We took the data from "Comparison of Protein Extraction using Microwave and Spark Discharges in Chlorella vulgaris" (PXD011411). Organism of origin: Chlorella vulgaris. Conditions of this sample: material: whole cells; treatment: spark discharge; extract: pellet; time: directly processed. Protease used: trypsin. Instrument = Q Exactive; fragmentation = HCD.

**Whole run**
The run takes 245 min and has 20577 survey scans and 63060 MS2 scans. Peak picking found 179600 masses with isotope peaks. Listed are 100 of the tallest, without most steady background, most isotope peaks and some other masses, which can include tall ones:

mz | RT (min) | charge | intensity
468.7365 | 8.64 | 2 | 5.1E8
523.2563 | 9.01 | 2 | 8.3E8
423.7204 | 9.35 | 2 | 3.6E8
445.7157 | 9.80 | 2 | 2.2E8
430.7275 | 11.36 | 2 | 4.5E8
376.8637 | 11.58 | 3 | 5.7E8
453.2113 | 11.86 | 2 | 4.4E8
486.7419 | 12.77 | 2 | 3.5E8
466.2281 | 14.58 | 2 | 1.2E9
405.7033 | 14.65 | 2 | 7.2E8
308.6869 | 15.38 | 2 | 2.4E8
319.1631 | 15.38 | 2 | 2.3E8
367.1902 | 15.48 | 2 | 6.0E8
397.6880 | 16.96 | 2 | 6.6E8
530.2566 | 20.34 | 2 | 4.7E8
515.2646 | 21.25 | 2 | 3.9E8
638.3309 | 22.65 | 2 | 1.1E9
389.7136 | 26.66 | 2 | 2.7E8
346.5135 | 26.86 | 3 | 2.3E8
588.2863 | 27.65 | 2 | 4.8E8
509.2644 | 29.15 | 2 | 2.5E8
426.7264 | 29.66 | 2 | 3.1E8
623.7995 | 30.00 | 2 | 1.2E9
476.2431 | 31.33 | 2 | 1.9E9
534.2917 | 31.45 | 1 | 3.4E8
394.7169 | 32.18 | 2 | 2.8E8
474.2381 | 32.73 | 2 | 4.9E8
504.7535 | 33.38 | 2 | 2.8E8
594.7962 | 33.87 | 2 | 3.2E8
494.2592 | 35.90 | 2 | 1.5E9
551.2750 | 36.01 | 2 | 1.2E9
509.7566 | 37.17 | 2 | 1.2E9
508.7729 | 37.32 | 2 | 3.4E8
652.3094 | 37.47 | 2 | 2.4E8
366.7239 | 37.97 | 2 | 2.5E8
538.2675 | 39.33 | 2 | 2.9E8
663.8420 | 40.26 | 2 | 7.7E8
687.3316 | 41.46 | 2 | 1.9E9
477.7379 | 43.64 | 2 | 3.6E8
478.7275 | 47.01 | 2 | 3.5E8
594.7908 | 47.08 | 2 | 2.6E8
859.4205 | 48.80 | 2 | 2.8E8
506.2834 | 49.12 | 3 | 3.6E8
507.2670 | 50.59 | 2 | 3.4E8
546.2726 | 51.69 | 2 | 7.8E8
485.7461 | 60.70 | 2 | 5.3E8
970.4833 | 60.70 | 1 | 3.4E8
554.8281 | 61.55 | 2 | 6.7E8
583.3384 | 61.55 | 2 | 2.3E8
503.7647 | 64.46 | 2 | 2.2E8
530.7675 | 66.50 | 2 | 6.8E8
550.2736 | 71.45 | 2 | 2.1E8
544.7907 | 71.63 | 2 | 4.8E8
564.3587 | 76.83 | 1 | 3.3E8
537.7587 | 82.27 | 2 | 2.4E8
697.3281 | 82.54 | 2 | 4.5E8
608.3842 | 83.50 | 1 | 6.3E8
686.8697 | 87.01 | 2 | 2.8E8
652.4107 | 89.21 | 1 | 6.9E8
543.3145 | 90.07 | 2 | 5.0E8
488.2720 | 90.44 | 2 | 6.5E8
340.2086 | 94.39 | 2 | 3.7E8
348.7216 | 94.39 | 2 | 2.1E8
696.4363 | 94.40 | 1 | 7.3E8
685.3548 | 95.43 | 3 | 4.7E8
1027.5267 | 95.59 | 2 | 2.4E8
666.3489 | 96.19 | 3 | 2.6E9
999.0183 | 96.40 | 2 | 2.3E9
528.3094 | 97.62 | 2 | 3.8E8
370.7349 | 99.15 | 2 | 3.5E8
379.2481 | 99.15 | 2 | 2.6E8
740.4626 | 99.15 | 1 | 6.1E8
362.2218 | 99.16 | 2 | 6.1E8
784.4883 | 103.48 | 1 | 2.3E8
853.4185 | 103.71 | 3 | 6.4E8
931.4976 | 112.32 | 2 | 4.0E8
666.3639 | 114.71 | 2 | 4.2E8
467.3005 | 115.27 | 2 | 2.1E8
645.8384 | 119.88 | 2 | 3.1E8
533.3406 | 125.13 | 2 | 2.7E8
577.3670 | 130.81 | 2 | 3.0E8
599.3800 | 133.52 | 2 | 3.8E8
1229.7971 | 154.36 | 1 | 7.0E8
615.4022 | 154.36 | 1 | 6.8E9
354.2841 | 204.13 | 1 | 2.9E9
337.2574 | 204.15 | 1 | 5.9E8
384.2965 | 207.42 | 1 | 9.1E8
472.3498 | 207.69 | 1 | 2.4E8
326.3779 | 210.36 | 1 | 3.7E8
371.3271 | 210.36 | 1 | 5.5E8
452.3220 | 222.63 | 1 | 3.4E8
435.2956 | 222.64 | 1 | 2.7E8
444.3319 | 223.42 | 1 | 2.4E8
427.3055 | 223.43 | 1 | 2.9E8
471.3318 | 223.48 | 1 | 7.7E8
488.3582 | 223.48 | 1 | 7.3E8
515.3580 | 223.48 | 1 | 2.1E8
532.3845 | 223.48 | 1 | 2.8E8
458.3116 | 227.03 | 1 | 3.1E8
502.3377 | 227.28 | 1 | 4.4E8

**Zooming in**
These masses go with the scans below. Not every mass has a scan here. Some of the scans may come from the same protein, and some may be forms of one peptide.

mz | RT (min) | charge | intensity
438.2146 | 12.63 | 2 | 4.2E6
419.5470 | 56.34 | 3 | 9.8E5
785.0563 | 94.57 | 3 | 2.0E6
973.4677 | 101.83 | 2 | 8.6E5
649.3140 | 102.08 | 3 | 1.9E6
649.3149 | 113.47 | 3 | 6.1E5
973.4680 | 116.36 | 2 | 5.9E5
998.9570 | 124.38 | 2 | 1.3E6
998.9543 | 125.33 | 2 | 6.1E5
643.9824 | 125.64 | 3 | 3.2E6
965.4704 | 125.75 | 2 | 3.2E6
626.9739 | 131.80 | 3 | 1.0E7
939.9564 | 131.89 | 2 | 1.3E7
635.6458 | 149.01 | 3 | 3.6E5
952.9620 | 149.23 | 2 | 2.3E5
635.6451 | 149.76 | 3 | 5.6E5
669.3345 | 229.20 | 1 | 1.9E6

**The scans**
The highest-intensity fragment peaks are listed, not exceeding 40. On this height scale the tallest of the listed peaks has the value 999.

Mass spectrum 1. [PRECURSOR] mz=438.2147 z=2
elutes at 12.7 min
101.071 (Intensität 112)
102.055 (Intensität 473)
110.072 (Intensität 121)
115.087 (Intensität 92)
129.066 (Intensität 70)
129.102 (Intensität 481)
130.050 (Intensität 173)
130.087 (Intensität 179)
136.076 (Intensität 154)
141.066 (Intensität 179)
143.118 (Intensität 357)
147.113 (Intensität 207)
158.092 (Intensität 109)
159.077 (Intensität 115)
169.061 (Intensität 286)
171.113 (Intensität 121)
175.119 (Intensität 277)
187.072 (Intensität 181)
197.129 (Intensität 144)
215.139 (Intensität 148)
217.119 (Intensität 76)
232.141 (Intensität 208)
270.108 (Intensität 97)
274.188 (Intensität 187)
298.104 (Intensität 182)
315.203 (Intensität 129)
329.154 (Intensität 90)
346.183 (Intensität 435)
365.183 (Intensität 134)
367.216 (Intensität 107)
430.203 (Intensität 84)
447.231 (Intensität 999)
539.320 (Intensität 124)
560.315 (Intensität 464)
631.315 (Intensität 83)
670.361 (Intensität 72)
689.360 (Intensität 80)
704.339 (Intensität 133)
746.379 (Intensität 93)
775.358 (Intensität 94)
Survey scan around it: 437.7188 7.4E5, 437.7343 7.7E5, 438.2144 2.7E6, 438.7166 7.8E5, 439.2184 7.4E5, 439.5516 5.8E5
Best match: EGELTNGR
Estimated confidence: 0.99
Marked peaks:
102.055	a1+
158.092	y1-NH3+
159.077	a2+
169.061	b2-H2O+
175.119	y1+
187.072	b2+
197.129	internal-LT-H2O
215.139	internal-LT
232.141	y2+
298.104	b3-H2O+
329.154	y3-NH3+
346.183	y3+
365.183	y7-NH3++
430.203	y4-NH3+
447.231	y4+
560.315	y5+
689.360	y6+
746.379	y7+

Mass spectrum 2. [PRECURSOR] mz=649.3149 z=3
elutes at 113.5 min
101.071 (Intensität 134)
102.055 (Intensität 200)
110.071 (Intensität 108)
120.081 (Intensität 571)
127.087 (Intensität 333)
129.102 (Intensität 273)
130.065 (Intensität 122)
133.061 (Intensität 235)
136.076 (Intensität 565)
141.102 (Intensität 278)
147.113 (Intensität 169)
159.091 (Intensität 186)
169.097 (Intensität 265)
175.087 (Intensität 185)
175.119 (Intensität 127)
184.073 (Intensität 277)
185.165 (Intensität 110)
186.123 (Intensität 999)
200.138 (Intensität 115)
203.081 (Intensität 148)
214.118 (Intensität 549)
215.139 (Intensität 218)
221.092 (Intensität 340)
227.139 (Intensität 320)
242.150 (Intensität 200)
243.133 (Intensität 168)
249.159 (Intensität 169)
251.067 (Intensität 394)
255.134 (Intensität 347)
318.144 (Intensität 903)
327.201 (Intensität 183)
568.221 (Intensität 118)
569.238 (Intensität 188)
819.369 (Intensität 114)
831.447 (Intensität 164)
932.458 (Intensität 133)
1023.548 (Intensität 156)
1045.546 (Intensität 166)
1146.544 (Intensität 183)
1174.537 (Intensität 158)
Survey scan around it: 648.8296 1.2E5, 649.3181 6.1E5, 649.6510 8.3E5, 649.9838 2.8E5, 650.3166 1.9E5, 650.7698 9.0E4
Best match: NVLQGTDEEEFRPIPW[Oxidation]
Estimated confidence: 0.40
Marked peaks:
101.071	imm(Q)
102.055	imm(E)
120.081	imm(F)
159.091	imm(W)
186.123	a2+
203.081	y1-H2O+
214.118	b2+
221.092	y1+
318.144	y2+
327.201	b3+
831.447	y6+

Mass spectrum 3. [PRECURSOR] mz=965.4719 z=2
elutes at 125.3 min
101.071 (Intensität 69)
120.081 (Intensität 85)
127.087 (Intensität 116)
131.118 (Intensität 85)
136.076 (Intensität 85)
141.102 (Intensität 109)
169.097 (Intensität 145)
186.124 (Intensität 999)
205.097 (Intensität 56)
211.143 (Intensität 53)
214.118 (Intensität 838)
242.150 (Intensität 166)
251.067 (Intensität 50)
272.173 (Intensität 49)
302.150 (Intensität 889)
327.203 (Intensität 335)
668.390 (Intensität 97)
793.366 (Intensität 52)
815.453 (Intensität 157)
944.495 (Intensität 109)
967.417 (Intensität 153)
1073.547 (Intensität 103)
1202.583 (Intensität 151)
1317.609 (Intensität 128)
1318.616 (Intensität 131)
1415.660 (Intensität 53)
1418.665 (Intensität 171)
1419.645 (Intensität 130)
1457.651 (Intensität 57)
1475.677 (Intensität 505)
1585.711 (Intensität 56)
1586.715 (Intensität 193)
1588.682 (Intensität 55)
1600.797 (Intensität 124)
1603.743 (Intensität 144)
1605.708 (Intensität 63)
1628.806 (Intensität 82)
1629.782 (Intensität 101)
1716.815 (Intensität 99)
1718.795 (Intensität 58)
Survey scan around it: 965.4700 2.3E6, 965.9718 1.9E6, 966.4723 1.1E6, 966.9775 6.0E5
Best match: NVLQGTDEEEFRPIPW
Estimated confidence: 0.99
Marked peaks:
101.071	imm(Q)
120.081	imm(F)
186.124	a2+
205.097	y1+
211.143	internal-PI
214.118	b2+
242.150	internal-LQ
302.150	y2+
327.203	b3+
668.390	y5+
793.366	y13-H2O++
815.453	y6+
944.495	y7+
1073.547	y8+
1202.583	y9+
1317.609	y10+
1318.616	y10+ iso1
1418.665	b12+
1457.651	y12-H2O+
1475.677	y12+
1585.711	y13-H2O+
1586.715	y13-NH3+
1600.797	a14+
1603.743	y13+
1628.806	b14+
1716.815	y14+

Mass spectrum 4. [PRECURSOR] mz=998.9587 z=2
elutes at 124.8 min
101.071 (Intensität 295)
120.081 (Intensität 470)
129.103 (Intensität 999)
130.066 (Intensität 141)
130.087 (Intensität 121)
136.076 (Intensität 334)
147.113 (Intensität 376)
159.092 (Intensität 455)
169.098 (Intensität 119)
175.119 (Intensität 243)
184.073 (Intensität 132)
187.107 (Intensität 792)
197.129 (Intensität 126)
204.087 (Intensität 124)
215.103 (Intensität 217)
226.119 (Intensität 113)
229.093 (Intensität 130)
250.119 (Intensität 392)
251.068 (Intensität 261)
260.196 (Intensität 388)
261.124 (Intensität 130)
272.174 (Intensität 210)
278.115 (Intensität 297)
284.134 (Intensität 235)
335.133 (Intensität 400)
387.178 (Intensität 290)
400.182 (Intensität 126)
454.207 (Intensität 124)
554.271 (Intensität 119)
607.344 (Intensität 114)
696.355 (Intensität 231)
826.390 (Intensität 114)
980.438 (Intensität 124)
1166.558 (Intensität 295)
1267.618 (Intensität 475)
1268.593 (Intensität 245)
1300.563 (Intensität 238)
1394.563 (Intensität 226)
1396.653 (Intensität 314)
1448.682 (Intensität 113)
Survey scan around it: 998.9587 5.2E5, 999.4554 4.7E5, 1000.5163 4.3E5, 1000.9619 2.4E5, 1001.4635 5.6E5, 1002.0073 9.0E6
Best match: GGNWWETGANVESSFDLK
Estimated confidence: 0.90
Marked peaks:
120.081	imm(F)
129.103	y1-H2O+
130.087	y1-NH3+
147.113	y1+
159.092	imm(W)
229.093	b3+
260.196	y2+
696.355	y6+
1166.558	y11+
1267.618	y12+
1396.653	y13+

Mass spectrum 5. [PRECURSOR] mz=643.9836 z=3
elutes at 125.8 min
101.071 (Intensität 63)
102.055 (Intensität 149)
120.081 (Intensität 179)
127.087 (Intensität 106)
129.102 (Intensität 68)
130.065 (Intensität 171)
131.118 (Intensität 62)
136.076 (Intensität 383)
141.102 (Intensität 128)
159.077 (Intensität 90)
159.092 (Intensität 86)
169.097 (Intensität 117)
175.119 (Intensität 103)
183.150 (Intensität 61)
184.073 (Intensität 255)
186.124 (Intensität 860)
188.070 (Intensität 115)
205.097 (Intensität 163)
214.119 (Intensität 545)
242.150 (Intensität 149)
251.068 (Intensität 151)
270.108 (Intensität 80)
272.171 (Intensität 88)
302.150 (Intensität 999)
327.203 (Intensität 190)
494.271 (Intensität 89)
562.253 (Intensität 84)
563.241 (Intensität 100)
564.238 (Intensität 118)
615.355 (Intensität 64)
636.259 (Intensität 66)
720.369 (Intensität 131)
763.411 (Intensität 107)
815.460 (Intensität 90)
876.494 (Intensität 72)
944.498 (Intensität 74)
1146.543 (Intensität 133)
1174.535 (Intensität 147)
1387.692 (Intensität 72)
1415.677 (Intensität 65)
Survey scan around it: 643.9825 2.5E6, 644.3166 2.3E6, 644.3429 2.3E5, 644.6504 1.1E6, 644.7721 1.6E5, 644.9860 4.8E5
Same neutral mass as scan 3, in a different charge state and at about the same time. Recurring here: scan 3's b2+, b3+, y1+, y2+, y6+ and y7+.
Best match: NVLQGTDEEEFRPIPW
Estimated confidence: 0.90
Marked peaks:
101.071	imm(Q)
102.055	imm(E)
120.081	imm(F)
159.077	internal-GT
159.092	imm(W)
186.124	a2+
205.097	y1+
214.119	b2+
242.150	internal-LQ
302.150	y2+
327.203	b3+
494.271	b5-H2O+
815.460	y6+
944.498	y7+

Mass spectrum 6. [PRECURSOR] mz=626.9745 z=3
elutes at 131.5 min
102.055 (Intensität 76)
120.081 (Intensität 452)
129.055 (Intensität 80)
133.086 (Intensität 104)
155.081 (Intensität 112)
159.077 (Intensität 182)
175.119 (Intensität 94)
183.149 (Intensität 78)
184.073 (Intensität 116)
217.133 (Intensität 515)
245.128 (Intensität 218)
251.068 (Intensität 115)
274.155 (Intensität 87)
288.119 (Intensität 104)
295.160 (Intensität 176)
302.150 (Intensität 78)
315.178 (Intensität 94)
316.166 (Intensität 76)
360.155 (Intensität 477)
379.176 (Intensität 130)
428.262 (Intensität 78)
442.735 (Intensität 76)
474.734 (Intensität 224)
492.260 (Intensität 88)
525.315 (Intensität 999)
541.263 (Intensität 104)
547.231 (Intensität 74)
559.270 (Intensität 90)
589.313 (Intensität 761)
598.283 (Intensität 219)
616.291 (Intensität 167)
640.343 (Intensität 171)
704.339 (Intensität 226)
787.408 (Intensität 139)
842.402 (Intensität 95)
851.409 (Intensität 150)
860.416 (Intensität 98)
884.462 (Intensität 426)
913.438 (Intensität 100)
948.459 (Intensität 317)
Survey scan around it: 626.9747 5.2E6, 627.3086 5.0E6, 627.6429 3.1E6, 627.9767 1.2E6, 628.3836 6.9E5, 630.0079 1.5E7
Best match: TGETGLGPFAPFDPLGM[Oxidation]R
Estimated confidence: 0.99
Marked peaks:
102.055	imm(E)
120.081	imm(F)
155.081	internal-GP
159.077	b2+
175.119	y1+
217.133	internal-PF-CO
245.128	internal-PF
288.119	b3+
295.160	y5++
302.150	internal-GPF
315.178	y3-CH4SO+
316.166	internal-PFA
360.155	internal-PFD
379.176	y3+
428.262	y4-CH4SO+
442.735	y8-CH4SO++
474.734	y8++
492.260	y4+
525.315	y5-CH4SO+
541.263	b6-H2O+
559.270	b6+
589.313	y5+
598.283	b7-H2O+
616.291	b7+
640.343	y6-CH4SO+
704.339	y6+
787.408	y7-CH4SO+
842.402	b9-H2O+
851.409	y7+
860.416	b9+
884.462	y8-CH4SO+
913.438	b10-H2O+
948.459	y8+

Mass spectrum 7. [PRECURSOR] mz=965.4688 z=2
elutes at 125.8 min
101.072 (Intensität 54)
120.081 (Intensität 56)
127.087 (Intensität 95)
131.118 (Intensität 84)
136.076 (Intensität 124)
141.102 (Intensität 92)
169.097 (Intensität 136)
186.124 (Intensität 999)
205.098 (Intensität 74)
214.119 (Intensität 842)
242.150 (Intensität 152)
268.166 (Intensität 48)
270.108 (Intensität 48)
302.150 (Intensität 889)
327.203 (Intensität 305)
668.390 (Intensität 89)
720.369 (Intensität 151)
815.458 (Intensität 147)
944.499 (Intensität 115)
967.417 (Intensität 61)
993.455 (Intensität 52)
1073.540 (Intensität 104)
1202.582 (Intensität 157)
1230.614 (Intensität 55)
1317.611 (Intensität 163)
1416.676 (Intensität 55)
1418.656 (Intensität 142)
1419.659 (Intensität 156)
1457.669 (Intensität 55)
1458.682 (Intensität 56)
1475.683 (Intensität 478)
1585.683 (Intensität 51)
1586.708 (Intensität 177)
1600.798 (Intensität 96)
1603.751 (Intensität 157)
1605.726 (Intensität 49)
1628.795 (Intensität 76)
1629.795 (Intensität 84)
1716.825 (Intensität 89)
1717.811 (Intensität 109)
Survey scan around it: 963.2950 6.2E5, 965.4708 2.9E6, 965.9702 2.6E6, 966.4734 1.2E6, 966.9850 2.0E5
Same neutral mass as scan 5, in a different charge state and at about the same time. Recurring here: that scan's b2+, b3+, y1+, y2+, y6+ and y7+.
Best match: NVLQGTDEEEFRPIPW
Estimated confidence: 0.99
Marked peaks:
101.072	imm(Q)
120.081	imm(F)
186.124	a2+
205.098	y1+
214.119	b2+
242.150	internal-LQ
302.150	y2+
327.203	b3+
668.390	y5+
815.458	y6+
944.499	y7+
1073.540	y8+
1202.582	y9+
1317.611	y10+
1418.656	b12+
1419.659	b12+ iso1
1457.669	y12-H2O+
1458.682	y12-H2O+ iso1
1475.683	y12+
1586.708	y13-NH3+
1600.798	a14+
1603.751	y13+
1628.795	b14+
1629.795	b14+ iso1
1716.825	y14+

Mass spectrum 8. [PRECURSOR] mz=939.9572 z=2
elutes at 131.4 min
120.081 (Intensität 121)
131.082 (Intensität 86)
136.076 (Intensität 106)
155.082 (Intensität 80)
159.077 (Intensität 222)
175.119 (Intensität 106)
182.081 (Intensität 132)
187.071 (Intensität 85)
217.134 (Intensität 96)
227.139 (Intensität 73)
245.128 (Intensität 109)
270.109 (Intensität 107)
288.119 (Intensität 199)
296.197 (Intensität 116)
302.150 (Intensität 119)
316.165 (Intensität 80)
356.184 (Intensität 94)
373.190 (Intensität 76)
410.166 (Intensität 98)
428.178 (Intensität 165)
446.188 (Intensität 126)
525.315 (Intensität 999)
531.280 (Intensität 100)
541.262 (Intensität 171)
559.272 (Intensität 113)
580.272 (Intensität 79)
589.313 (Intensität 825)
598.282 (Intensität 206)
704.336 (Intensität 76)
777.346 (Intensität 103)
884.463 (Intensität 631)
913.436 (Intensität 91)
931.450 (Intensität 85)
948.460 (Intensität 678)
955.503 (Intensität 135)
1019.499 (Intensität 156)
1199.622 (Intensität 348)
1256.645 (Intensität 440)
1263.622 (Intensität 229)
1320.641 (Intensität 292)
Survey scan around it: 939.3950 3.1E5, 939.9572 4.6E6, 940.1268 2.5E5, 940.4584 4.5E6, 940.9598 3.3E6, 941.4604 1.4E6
Same neutral mass as scan 6, at another charge and at about the same time. The peaks in common include that scan's b2+, b3+, b6+, y1+, y5+, y6+ and y8+.
Best match: TGETGLGPFAPFDPLGM[Oxidation]R
Estimated confidence: 0.99
Marked peaks:
120.081	imm(F)
131.082	a2+
155.082	internal-GP
159.077	b2+
175.119	y1+
187.071	internal-GE
217.134	internal-PF-CO
245.128	internal-PF
270.109	b3-H2O+
288.119	b3+
302.150	internal-GPF
316.165	internal-PFA
373.190	internal-GPFA
428.178	b5-H2O+
446.188	b5+
525.315	y5-CH4SO+
531.280	a6+
541.262	b6-H2O+
559.272	b6+
589.313	y5+
598.282	b7-H2O+
704.336	y6+
884.463	y8-CH4SO+
913.436	b10-H2O+
931.450	b10+
948.460	y8+
955.503	y9-CH4SO+
1019.499	y9+
1199.622	y11-CH4SO+
1256.645	y12-CH4SO+
1263.622	y11+
1320.641	y12+

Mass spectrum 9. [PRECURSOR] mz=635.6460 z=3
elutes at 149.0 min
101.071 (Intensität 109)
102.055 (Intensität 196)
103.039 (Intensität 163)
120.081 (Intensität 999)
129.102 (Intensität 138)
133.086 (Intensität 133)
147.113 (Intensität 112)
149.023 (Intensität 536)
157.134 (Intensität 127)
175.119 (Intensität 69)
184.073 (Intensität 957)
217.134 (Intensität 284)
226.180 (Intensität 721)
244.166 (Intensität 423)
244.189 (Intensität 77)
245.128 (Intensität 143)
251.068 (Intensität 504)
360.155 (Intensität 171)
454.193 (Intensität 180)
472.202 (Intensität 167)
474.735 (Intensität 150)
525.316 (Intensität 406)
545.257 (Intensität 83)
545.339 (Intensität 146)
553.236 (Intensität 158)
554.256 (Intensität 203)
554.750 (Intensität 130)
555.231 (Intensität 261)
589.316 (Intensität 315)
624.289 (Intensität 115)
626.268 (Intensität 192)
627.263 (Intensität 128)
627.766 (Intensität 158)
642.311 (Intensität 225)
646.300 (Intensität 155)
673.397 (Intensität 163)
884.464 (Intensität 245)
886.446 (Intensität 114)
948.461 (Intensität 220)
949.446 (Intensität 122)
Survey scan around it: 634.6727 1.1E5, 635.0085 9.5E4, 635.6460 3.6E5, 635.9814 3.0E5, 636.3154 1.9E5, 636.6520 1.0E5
Best match: [Delta:H(2)C(2)]-TGETGLGPFAPFDPLGM[Oxidation]R
Estimated confidence: 0.30
Marked peaks:
102.055	imm(E)
120.081	imm(F)
175.119	y1+
360.155	internal-PFD
454.193	b5-H2O+
472.202	b5+
474.735	y8++
525.316	y5-CH4SO+
589.316	y5+
642.311	b7+
884.464	y8-CH4SO+
948.461	y8+

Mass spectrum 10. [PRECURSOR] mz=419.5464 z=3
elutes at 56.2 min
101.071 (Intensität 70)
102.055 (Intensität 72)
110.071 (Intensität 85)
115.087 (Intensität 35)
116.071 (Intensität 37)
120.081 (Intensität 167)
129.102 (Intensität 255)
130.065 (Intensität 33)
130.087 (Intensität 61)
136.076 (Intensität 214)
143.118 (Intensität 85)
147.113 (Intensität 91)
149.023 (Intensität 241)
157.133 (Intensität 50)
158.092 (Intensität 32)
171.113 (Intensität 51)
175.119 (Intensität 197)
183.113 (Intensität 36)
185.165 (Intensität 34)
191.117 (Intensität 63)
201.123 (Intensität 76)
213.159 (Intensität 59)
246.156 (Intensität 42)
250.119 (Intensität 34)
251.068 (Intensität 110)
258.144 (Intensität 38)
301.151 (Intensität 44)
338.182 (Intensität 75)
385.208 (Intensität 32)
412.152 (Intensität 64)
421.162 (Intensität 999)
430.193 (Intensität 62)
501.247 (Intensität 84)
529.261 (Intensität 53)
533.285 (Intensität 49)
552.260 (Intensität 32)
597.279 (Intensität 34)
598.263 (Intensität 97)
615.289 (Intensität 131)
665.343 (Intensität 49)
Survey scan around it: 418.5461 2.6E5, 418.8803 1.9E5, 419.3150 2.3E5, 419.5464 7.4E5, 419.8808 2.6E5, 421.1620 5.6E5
Best match: [Carbamidomethyl]-DKEVLNYYR
Estimated confidence: 0.65
Marked peaks:
102.055	imm(E)
136.076	imm(Y)
158.092	y1-NH3+
175.119	y1+
301.151	b2+
338.182	y2+
430.193	b3+
501.247	y3+
529.261	b4+
597.279	y4-H2O+
598.263	y4-NH3+
615.289	y4+

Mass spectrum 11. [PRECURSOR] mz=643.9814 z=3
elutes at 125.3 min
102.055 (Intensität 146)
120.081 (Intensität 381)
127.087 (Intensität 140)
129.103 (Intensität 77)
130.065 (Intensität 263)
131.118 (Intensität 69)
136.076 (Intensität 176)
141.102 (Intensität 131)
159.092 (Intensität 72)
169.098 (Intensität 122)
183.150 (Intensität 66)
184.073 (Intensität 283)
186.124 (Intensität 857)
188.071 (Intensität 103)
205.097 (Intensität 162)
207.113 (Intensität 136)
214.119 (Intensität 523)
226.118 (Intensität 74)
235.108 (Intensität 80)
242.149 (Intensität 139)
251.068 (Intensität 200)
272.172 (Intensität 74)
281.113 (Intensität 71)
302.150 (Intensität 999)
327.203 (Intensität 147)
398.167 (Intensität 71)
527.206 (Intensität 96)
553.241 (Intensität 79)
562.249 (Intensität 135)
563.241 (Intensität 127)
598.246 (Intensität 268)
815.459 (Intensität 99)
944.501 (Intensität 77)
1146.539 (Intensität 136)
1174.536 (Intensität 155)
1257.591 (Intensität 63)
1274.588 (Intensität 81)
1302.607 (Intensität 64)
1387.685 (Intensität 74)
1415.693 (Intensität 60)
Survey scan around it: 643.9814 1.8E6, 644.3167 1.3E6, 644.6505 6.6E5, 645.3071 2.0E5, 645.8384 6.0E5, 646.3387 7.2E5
Same neutral mass as scan 7, at another charge. Recurring here: scan 7's b2+, b3+, y1+, y2+, y6+ and y7+.
Best match: NVLQGTDEEEFRPIPW
Estimated confidence: 0.90
Marked peaks:
102.055	imm(E)
120.081	imm(F)
159.092	imm(W)
186.124	a2+
205.097	y1+
214.119	b2+
242.149	internal-LQ
302.150	y2+
327.203	b3+
815.459	y6+
944.501	y7+

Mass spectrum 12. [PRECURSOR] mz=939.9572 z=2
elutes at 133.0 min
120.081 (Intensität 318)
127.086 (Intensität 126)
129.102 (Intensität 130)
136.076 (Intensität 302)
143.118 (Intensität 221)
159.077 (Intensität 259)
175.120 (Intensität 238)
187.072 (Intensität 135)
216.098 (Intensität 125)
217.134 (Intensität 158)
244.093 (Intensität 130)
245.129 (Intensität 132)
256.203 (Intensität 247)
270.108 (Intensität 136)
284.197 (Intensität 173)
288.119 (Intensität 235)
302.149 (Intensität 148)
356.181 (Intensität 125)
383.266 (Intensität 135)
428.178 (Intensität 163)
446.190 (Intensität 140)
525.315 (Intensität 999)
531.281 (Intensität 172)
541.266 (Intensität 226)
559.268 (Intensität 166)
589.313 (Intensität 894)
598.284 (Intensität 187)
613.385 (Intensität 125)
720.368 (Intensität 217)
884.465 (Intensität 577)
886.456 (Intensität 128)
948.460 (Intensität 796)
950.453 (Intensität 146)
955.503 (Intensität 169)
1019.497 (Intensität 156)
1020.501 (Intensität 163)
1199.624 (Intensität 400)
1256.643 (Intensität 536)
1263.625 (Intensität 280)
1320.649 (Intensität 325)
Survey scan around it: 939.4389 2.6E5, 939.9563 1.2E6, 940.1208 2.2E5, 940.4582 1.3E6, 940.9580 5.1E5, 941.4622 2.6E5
The same precursor as scan 8, but 2 min later. The peaks in common include that scan's b5+, b6+, y1+, y5+, y8+, y9+, y11+ and y12+.
Best match: TGETGLGPFAPFDPLGM[Oxidation]R
Estimated confidence: 0.99
Marked peaks:
120.081	imm(F)
159.077	b2+
175.120	y1+
187.072	internal-GE
217.134	internal-PF-CO
245.129	internal-PF
270.108	b3-H2O+
288.119	b3+
302.149	internal-GPF
428.178	b5-H2O+
446.190	b5+
525.315	y5-CH4SO+
531.281	a6+
541.266	b6-H2O+
559.268	b6+
589.313	y5+
598.284	b7-H2O+
884.465	y8-CH4SO+
948.460	y8+
955.503	y9-CH4SO+
1019.497	y9+
1020.501	y9+ iso1
1199.624	y11-CH4SO+
1256.643	y12-CH4SO+
1263.625	y11+
1320.649	y12+

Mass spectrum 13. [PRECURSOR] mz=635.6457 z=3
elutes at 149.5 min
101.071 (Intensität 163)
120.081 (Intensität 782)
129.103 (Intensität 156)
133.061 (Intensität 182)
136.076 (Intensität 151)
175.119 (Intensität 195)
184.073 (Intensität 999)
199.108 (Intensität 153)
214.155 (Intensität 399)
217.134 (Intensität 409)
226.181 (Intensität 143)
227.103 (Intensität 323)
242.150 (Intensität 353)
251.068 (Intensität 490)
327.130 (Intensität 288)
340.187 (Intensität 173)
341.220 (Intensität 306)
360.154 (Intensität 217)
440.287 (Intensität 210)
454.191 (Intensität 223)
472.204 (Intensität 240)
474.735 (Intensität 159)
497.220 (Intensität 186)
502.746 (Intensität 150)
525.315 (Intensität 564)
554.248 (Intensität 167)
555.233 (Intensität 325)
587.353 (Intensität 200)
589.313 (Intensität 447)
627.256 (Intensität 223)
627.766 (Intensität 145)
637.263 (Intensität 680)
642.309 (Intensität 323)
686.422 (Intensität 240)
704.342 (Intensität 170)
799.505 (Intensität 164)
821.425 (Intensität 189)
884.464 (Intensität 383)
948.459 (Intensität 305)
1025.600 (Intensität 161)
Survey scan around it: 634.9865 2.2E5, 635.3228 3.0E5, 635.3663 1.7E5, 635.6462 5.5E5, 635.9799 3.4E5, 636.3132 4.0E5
Best match: [Delta:H(2)C(2)]-TGETGLGPFAPFDPLGM[Oxidation]R
Estimated confidence: 0.35
Marked peaks:
120.081	imm(F)
175.119	y1+
360.154	internal-PFD
454.191	b5-H2O+
472.204	b5+
474.735	y8++
525.315	y5-CH4SO+
589.313	y5+
642.309	b7+
704.342	y6+
884.464	y8-CH4SO+
948.459	y8+

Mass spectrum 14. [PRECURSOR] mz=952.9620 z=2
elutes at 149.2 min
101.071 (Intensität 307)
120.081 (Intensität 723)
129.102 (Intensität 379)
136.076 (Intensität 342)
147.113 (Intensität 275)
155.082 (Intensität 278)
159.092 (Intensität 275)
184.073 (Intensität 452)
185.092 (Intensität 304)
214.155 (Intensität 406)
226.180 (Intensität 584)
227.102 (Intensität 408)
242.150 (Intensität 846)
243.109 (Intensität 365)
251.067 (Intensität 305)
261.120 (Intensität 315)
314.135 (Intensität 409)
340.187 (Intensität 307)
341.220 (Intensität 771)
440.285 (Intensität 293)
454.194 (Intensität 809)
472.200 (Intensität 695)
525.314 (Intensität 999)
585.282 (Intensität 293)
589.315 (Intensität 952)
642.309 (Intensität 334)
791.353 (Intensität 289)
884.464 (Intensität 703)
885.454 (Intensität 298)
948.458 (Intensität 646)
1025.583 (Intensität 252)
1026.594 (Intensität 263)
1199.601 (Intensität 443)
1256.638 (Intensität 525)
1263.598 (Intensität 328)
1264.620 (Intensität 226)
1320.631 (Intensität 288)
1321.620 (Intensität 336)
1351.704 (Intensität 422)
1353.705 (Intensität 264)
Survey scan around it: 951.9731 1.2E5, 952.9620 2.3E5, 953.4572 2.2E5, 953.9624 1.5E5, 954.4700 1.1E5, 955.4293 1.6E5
Best match: [Delta:H(2)C(2)]-TGETGLGPFAPFDPLGM[Oxidation]R
Estimated confidence: 0.40
Marked peaks:
120.081	imm(F)
185.092	b2+
314.135	b3+
454.194	b5-H2O+
472.200	b5+
525.314	y5-CH4SO+
585.282	b6+
589.315	y5+
642.309	b7+
884.464	y8-CH4SO+
948.458	y8+
1256.638	y12-CH4SO+
1263.598	y11+
1320.631	y12+

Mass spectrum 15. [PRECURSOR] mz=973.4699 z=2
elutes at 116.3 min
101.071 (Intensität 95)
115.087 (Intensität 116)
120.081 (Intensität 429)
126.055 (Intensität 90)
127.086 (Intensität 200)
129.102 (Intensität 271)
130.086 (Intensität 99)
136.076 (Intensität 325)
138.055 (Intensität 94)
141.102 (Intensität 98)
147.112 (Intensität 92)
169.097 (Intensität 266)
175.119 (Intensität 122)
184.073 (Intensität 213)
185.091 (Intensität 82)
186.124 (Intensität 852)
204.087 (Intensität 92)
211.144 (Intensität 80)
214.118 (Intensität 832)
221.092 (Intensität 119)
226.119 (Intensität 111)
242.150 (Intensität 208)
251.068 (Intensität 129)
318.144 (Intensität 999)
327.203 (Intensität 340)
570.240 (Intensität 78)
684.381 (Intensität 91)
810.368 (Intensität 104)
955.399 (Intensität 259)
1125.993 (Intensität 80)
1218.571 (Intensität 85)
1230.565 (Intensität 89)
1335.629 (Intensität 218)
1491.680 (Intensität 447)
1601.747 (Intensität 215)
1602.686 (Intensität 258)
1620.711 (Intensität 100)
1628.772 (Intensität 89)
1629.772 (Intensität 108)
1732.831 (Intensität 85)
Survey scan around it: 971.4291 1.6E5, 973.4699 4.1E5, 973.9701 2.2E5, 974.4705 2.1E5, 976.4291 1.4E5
Best match: NVLQGTDEEEFRPIPW[Oxidation]
Estimated confidence: 0.40
Marked peaks:
101.071	imm(Q)
120.081	imm(F)
186.124	a2+
211.144	internal-PI
214.118	b2+
221.092	y1+
242.150	internal-LQ
318.144	y2+
327.203	b3+
684.381	y5+
810.368	y13++
1218.571	y9+
1491.680	y12+
1602.686	y13-NH3+
1628.772	b14+
1629.772	b14+ iso1
1732.831	y14+

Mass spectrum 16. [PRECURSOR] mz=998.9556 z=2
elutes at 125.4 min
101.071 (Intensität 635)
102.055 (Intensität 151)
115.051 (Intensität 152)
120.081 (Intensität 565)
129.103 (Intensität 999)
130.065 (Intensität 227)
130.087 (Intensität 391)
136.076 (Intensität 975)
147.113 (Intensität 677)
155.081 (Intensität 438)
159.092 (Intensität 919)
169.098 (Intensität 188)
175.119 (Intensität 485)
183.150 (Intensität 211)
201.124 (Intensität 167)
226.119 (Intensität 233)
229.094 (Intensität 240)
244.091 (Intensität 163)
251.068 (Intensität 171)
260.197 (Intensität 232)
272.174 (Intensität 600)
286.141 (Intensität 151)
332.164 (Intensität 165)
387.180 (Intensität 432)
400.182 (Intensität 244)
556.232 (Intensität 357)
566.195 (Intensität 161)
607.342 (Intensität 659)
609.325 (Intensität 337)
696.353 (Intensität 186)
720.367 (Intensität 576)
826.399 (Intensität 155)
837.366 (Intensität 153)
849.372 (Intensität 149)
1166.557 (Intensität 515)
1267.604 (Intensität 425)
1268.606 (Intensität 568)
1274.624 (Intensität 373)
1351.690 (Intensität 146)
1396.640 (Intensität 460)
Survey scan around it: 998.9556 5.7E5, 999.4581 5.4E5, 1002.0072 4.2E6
Same precursor as scan 4. The peaks in common include scan 4's b3+, y1+, y2+, y6+, y11+, y12+ and y13+.
Best match: GGNWWETGANVESSFDLK
Estimated confidence: 0.99
Marked peaks:
102.055	imm(E)
115.051	b2+
120.081	imm(F)
129.103	y1-H2O+
130.087	y1-NH3+
147.113	y1+
159.092	imm(W)
229.094	b3+
260.197	y2+
609.325	y5+
696.353	y6+
1166.557	y11+
1267.604	y12+
1268.606	y12+ iso1
1396.640	y13+

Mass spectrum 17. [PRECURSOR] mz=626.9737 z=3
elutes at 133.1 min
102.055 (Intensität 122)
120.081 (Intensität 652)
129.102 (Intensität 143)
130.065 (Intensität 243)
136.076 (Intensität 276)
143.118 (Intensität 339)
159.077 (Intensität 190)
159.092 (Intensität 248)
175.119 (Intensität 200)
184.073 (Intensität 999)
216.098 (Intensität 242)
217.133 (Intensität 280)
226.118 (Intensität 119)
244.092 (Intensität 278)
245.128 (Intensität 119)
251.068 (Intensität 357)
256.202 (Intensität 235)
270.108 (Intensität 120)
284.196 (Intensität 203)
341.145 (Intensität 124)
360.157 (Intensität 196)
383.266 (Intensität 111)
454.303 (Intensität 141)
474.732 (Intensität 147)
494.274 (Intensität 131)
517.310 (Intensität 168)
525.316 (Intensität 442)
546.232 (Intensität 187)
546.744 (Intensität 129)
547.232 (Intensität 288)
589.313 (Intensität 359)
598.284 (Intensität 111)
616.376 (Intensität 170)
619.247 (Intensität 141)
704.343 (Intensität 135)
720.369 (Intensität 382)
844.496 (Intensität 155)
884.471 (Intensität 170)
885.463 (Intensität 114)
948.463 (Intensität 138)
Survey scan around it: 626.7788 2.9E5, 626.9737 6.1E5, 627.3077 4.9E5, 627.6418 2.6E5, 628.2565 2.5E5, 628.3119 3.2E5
Same neutral mass as scan 8, in a different charge state, but 2 min later. Recurring here: scan 8's b2+, y1+, y5+, y6+ and y8+.
Best match: TGETGLGPFAPFDPLGM[Oxidation]R
Estimated confidence: 0.90
Marked peaks:
102.055	imm(E)
120.081	imm(F)
159.077	b2+
175.119	y1+
270.108	b3-H2O+
360.157	internal-PFD
474.732	y8++
525.316	y5-CH4SO+
589.313	y5+
598.284	b7-H2O+
704.343	y6+
948.463	y8+

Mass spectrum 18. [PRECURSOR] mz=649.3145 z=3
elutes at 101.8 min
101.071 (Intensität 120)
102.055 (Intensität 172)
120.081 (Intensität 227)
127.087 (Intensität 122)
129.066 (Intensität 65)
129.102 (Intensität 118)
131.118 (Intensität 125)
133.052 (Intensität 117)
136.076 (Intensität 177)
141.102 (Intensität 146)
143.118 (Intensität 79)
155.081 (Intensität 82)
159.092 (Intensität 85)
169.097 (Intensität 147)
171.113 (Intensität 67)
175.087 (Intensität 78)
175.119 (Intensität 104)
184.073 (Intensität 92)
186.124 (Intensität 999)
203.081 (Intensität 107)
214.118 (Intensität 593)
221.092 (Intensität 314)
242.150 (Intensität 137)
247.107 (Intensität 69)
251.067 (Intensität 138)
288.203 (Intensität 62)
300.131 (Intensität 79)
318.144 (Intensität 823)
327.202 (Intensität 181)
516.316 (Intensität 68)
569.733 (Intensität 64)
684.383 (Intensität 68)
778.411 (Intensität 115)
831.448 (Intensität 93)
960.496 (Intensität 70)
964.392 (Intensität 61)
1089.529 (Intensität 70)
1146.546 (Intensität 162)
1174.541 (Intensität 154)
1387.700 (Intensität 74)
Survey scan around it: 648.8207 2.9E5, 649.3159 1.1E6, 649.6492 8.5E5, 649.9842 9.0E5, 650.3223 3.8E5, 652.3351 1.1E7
Against scan 3, this peptide measures about 15.99 Da heavier. Recurring here: scan 3's b2+ and b3+. Moved by the same mass: scan 3's y1+ to 221.092, y2+ to 318.144, y5+ to 684.383, y6+ to 831.448, y7+ to 960.496.
Best match: NVLQGTDEEEFRPIPW[Oxidation]
Estimated confidence: 0.75
Marked peaks:
101.071	imm(Q)
102.055	imm(E)
120.081	imm(F)
159.092	imm(W)
186.124	a2+
203.081	y1-H2O+
214.118	b2+
221.092	y1+
242.150	internal-LQ
318.144	y2+
327.202	b3+
684.383	y5+
831.448	y6+
960.496	y7+
1089.529	y8+

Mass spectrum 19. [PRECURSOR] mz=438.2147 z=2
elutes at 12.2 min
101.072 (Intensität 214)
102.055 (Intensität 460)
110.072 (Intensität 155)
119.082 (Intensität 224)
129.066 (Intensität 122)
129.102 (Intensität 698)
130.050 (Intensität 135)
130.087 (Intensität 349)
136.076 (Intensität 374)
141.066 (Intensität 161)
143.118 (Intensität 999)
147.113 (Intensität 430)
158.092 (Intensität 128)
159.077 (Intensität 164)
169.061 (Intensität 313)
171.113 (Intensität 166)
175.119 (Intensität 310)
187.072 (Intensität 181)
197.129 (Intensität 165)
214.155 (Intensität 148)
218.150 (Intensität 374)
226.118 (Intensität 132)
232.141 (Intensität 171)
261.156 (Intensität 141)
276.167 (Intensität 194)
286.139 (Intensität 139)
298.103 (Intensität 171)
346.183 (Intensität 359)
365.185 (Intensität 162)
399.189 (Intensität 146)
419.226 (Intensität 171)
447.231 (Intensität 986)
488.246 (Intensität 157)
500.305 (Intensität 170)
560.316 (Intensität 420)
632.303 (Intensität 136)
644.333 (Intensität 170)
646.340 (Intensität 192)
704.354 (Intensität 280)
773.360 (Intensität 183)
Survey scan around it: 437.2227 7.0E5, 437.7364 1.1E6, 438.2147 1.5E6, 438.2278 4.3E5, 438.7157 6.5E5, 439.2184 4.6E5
The same precursor as scan 1. Shared peaks include that scan's b2+, y1+, y2+, y3+, y4+ and y5+.
Best match: EGELTNGR
Estimated confidence: 0.99
Marked peaks:
102.055	a1+
158.092	y1-NH3+
159.077	a2+
169.061	b2-H2O+
175.119	y1+
187.072	b2+
232.141	y2+
298.103	b3-H2O+
346.183	y3+
447.231	y4+
560.316	y5+

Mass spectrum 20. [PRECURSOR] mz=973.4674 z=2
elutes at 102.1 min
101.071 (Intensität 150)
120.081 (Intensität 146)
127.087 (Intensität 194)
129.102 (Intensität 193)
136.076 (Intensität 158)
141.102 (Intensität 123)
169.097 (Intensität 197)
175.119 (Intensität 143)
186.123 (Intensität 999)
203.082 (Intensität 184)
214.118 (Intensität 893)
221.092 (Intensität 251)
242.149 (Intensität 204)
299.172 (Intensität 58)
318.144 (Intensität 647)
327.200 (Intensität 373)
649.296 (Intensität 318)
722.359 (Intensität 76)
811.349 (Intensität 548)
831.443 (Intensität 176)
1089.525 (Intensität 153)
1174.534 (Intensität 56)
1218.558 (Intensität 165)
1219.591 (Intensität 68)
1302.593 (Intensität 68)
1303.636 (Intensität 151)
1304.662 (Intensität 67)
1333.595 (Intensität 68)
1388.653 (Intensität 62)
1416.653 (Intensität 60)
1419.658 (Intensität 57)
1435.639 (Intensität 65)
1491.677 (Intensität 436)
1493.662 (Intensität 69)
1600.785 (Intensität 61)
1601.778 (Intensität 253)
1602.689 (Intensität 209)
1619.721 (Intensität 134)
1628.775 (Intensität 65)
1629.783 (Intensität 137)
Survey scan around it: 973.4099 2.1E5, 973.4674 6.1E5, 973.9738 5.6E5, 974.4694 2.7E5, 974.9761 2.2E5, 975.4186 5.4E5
Relative to scan 3, the neutral mass is about 15.99 Da heavier. The peaks in common include scan 3's b2+, b3+ and b14+. Moved by the same mass: scan 3's y1+ to 221.092, y2+ to 318.144, y6+ to 831.443, y8+ to 1089.525, y9+ to 1218.558.
Best match: NVLQGTDEEEFRPIPW[Oxidation]
Estimated confidence: 0.90
Marked peaks:
101.071	imm(Q)
120.081	imm(F)
186.123	a2+
203.082	y1-H2O+
214.118	b2+
221.092	y1+
242.149	internal-LQ
318.144	y2+
327.200	b3+
831.443	y6+
1089.525	y8+
1218.558	y9+
1333.595	y10+
1416.653	y11-H2O+
1491.677	y12+
1600.785	a14+
1602.689	y13-NH3+
1619.721	y13+
1628.775	b14+

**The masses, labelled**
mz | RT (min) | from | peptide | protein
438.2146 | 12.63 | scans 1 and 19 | EGELTNGR | Chlorophyll a-b binding protein, chloroplastic (A0A9D4TGL7)
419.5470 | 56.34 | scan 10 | [Carbamidomethyl]-DKEVLNYYR (uncertain) | Chlorophyll a-b binding protein, chloroplastic (A0A9D4TGL7), if the peptide is right
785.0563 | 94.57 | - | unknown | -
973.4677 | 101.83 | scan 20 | NVLQGTDEEEFRPIPW[Oxidation] | Chlorophyll a-b binding protein, chloroplastic (A0A9D4TGL7)
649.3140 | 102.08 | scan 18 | NVLQGTDEEEFRPIPW[Oxidation] (uncertain) | Chlorophyll a-b binding protein, chloroplastic (A0A9D4TGL7), if the peptide is right
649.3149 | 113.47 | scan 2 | NVLQGTDEEEFRPIPW[Oxidation] (only a guess) | Chlorophyll a-b binding protein, chloroplastic (A0A9D4TGL7), if the peptide is right
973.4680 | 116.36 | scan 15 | NVLQGTDEEEFRPIPW[Oxidation] (only a guess) | Chlorophyll a-b binding protein, chloroplastic (A0A9D4TGL7), if the peptide is right
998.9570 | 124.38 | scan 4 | GGNWWETGANVESSFDLK | Chlorophyll a-b binding protein, chloroplastic (A0A9D4TGL7)
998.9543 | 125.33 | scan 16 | GGNWWETGANVESSFDLK | Chlorophyll a-b binding protein, chloroplastic (A0A9D4TGL7)
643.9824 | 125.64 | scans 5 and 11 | NVLQGTDEEEFRPIPW | Chlorophyll a-b binding protein, chloroplastic (A0A9D4TGL7)
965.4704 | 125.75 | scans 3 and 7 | NVLQGTDEEEFRPIPW | Chlorophyll a-b binding protein, chloroplastic (A0A9D4TGL7)
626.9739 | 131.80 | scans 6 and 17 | TGETGLGPFAPFDPLGM[Oxidation]R | Chlorophyll a-b binding protein, chloroplastic (A0A9D4TGL7)
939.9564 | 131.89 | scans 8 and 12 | TGETGLGPFAPFDPLGM[Oxidation]R | Chlorophyll a-b binding protein, chloroplastic (A0A9D4TGL7)
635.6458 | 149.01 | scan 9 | [Delta:H(2)C(2)]-TGETGLGPFAPFDPLGM[Oxidation]R (only a guess) | Chlorophyll a-b binding protein, chloroplastic (A0A9D4TGL7), if the peptide is right
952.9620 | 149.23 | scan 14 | [Delta:H(2)C(2)]-TGETGLGPFAPFDPLGM[Oxidation]R (only a guess) | Chlorophyll a-b binding protein, chloroplastic (A0A9D4TGL7), if the peptide is right
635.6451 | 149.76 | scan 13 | [Delta:H(2)C(2)]-TGETGLGPFAPFDPLGM[Oxidation]R (only a guess) | Chlorophyll a-b binding protein, chloroplastic (A0A9D4TGL7), if the peptide is right
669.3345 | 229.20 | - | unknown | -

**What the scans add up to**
- Scans 1, 3, 4, 5, 6, 7, 8, 11, 12, 16, 17, 19 and 20: 4 peptides of Chlorophyll a-b binding protein, chloroplastic (D9Q98_008432, A0A9D4TGL7). These scans cover residues 71-78, 96-113, 137-154 and 230-245 of its 245 residues. Scans 2, 9, 10, 13, 14, 15 and 18 may belong here too.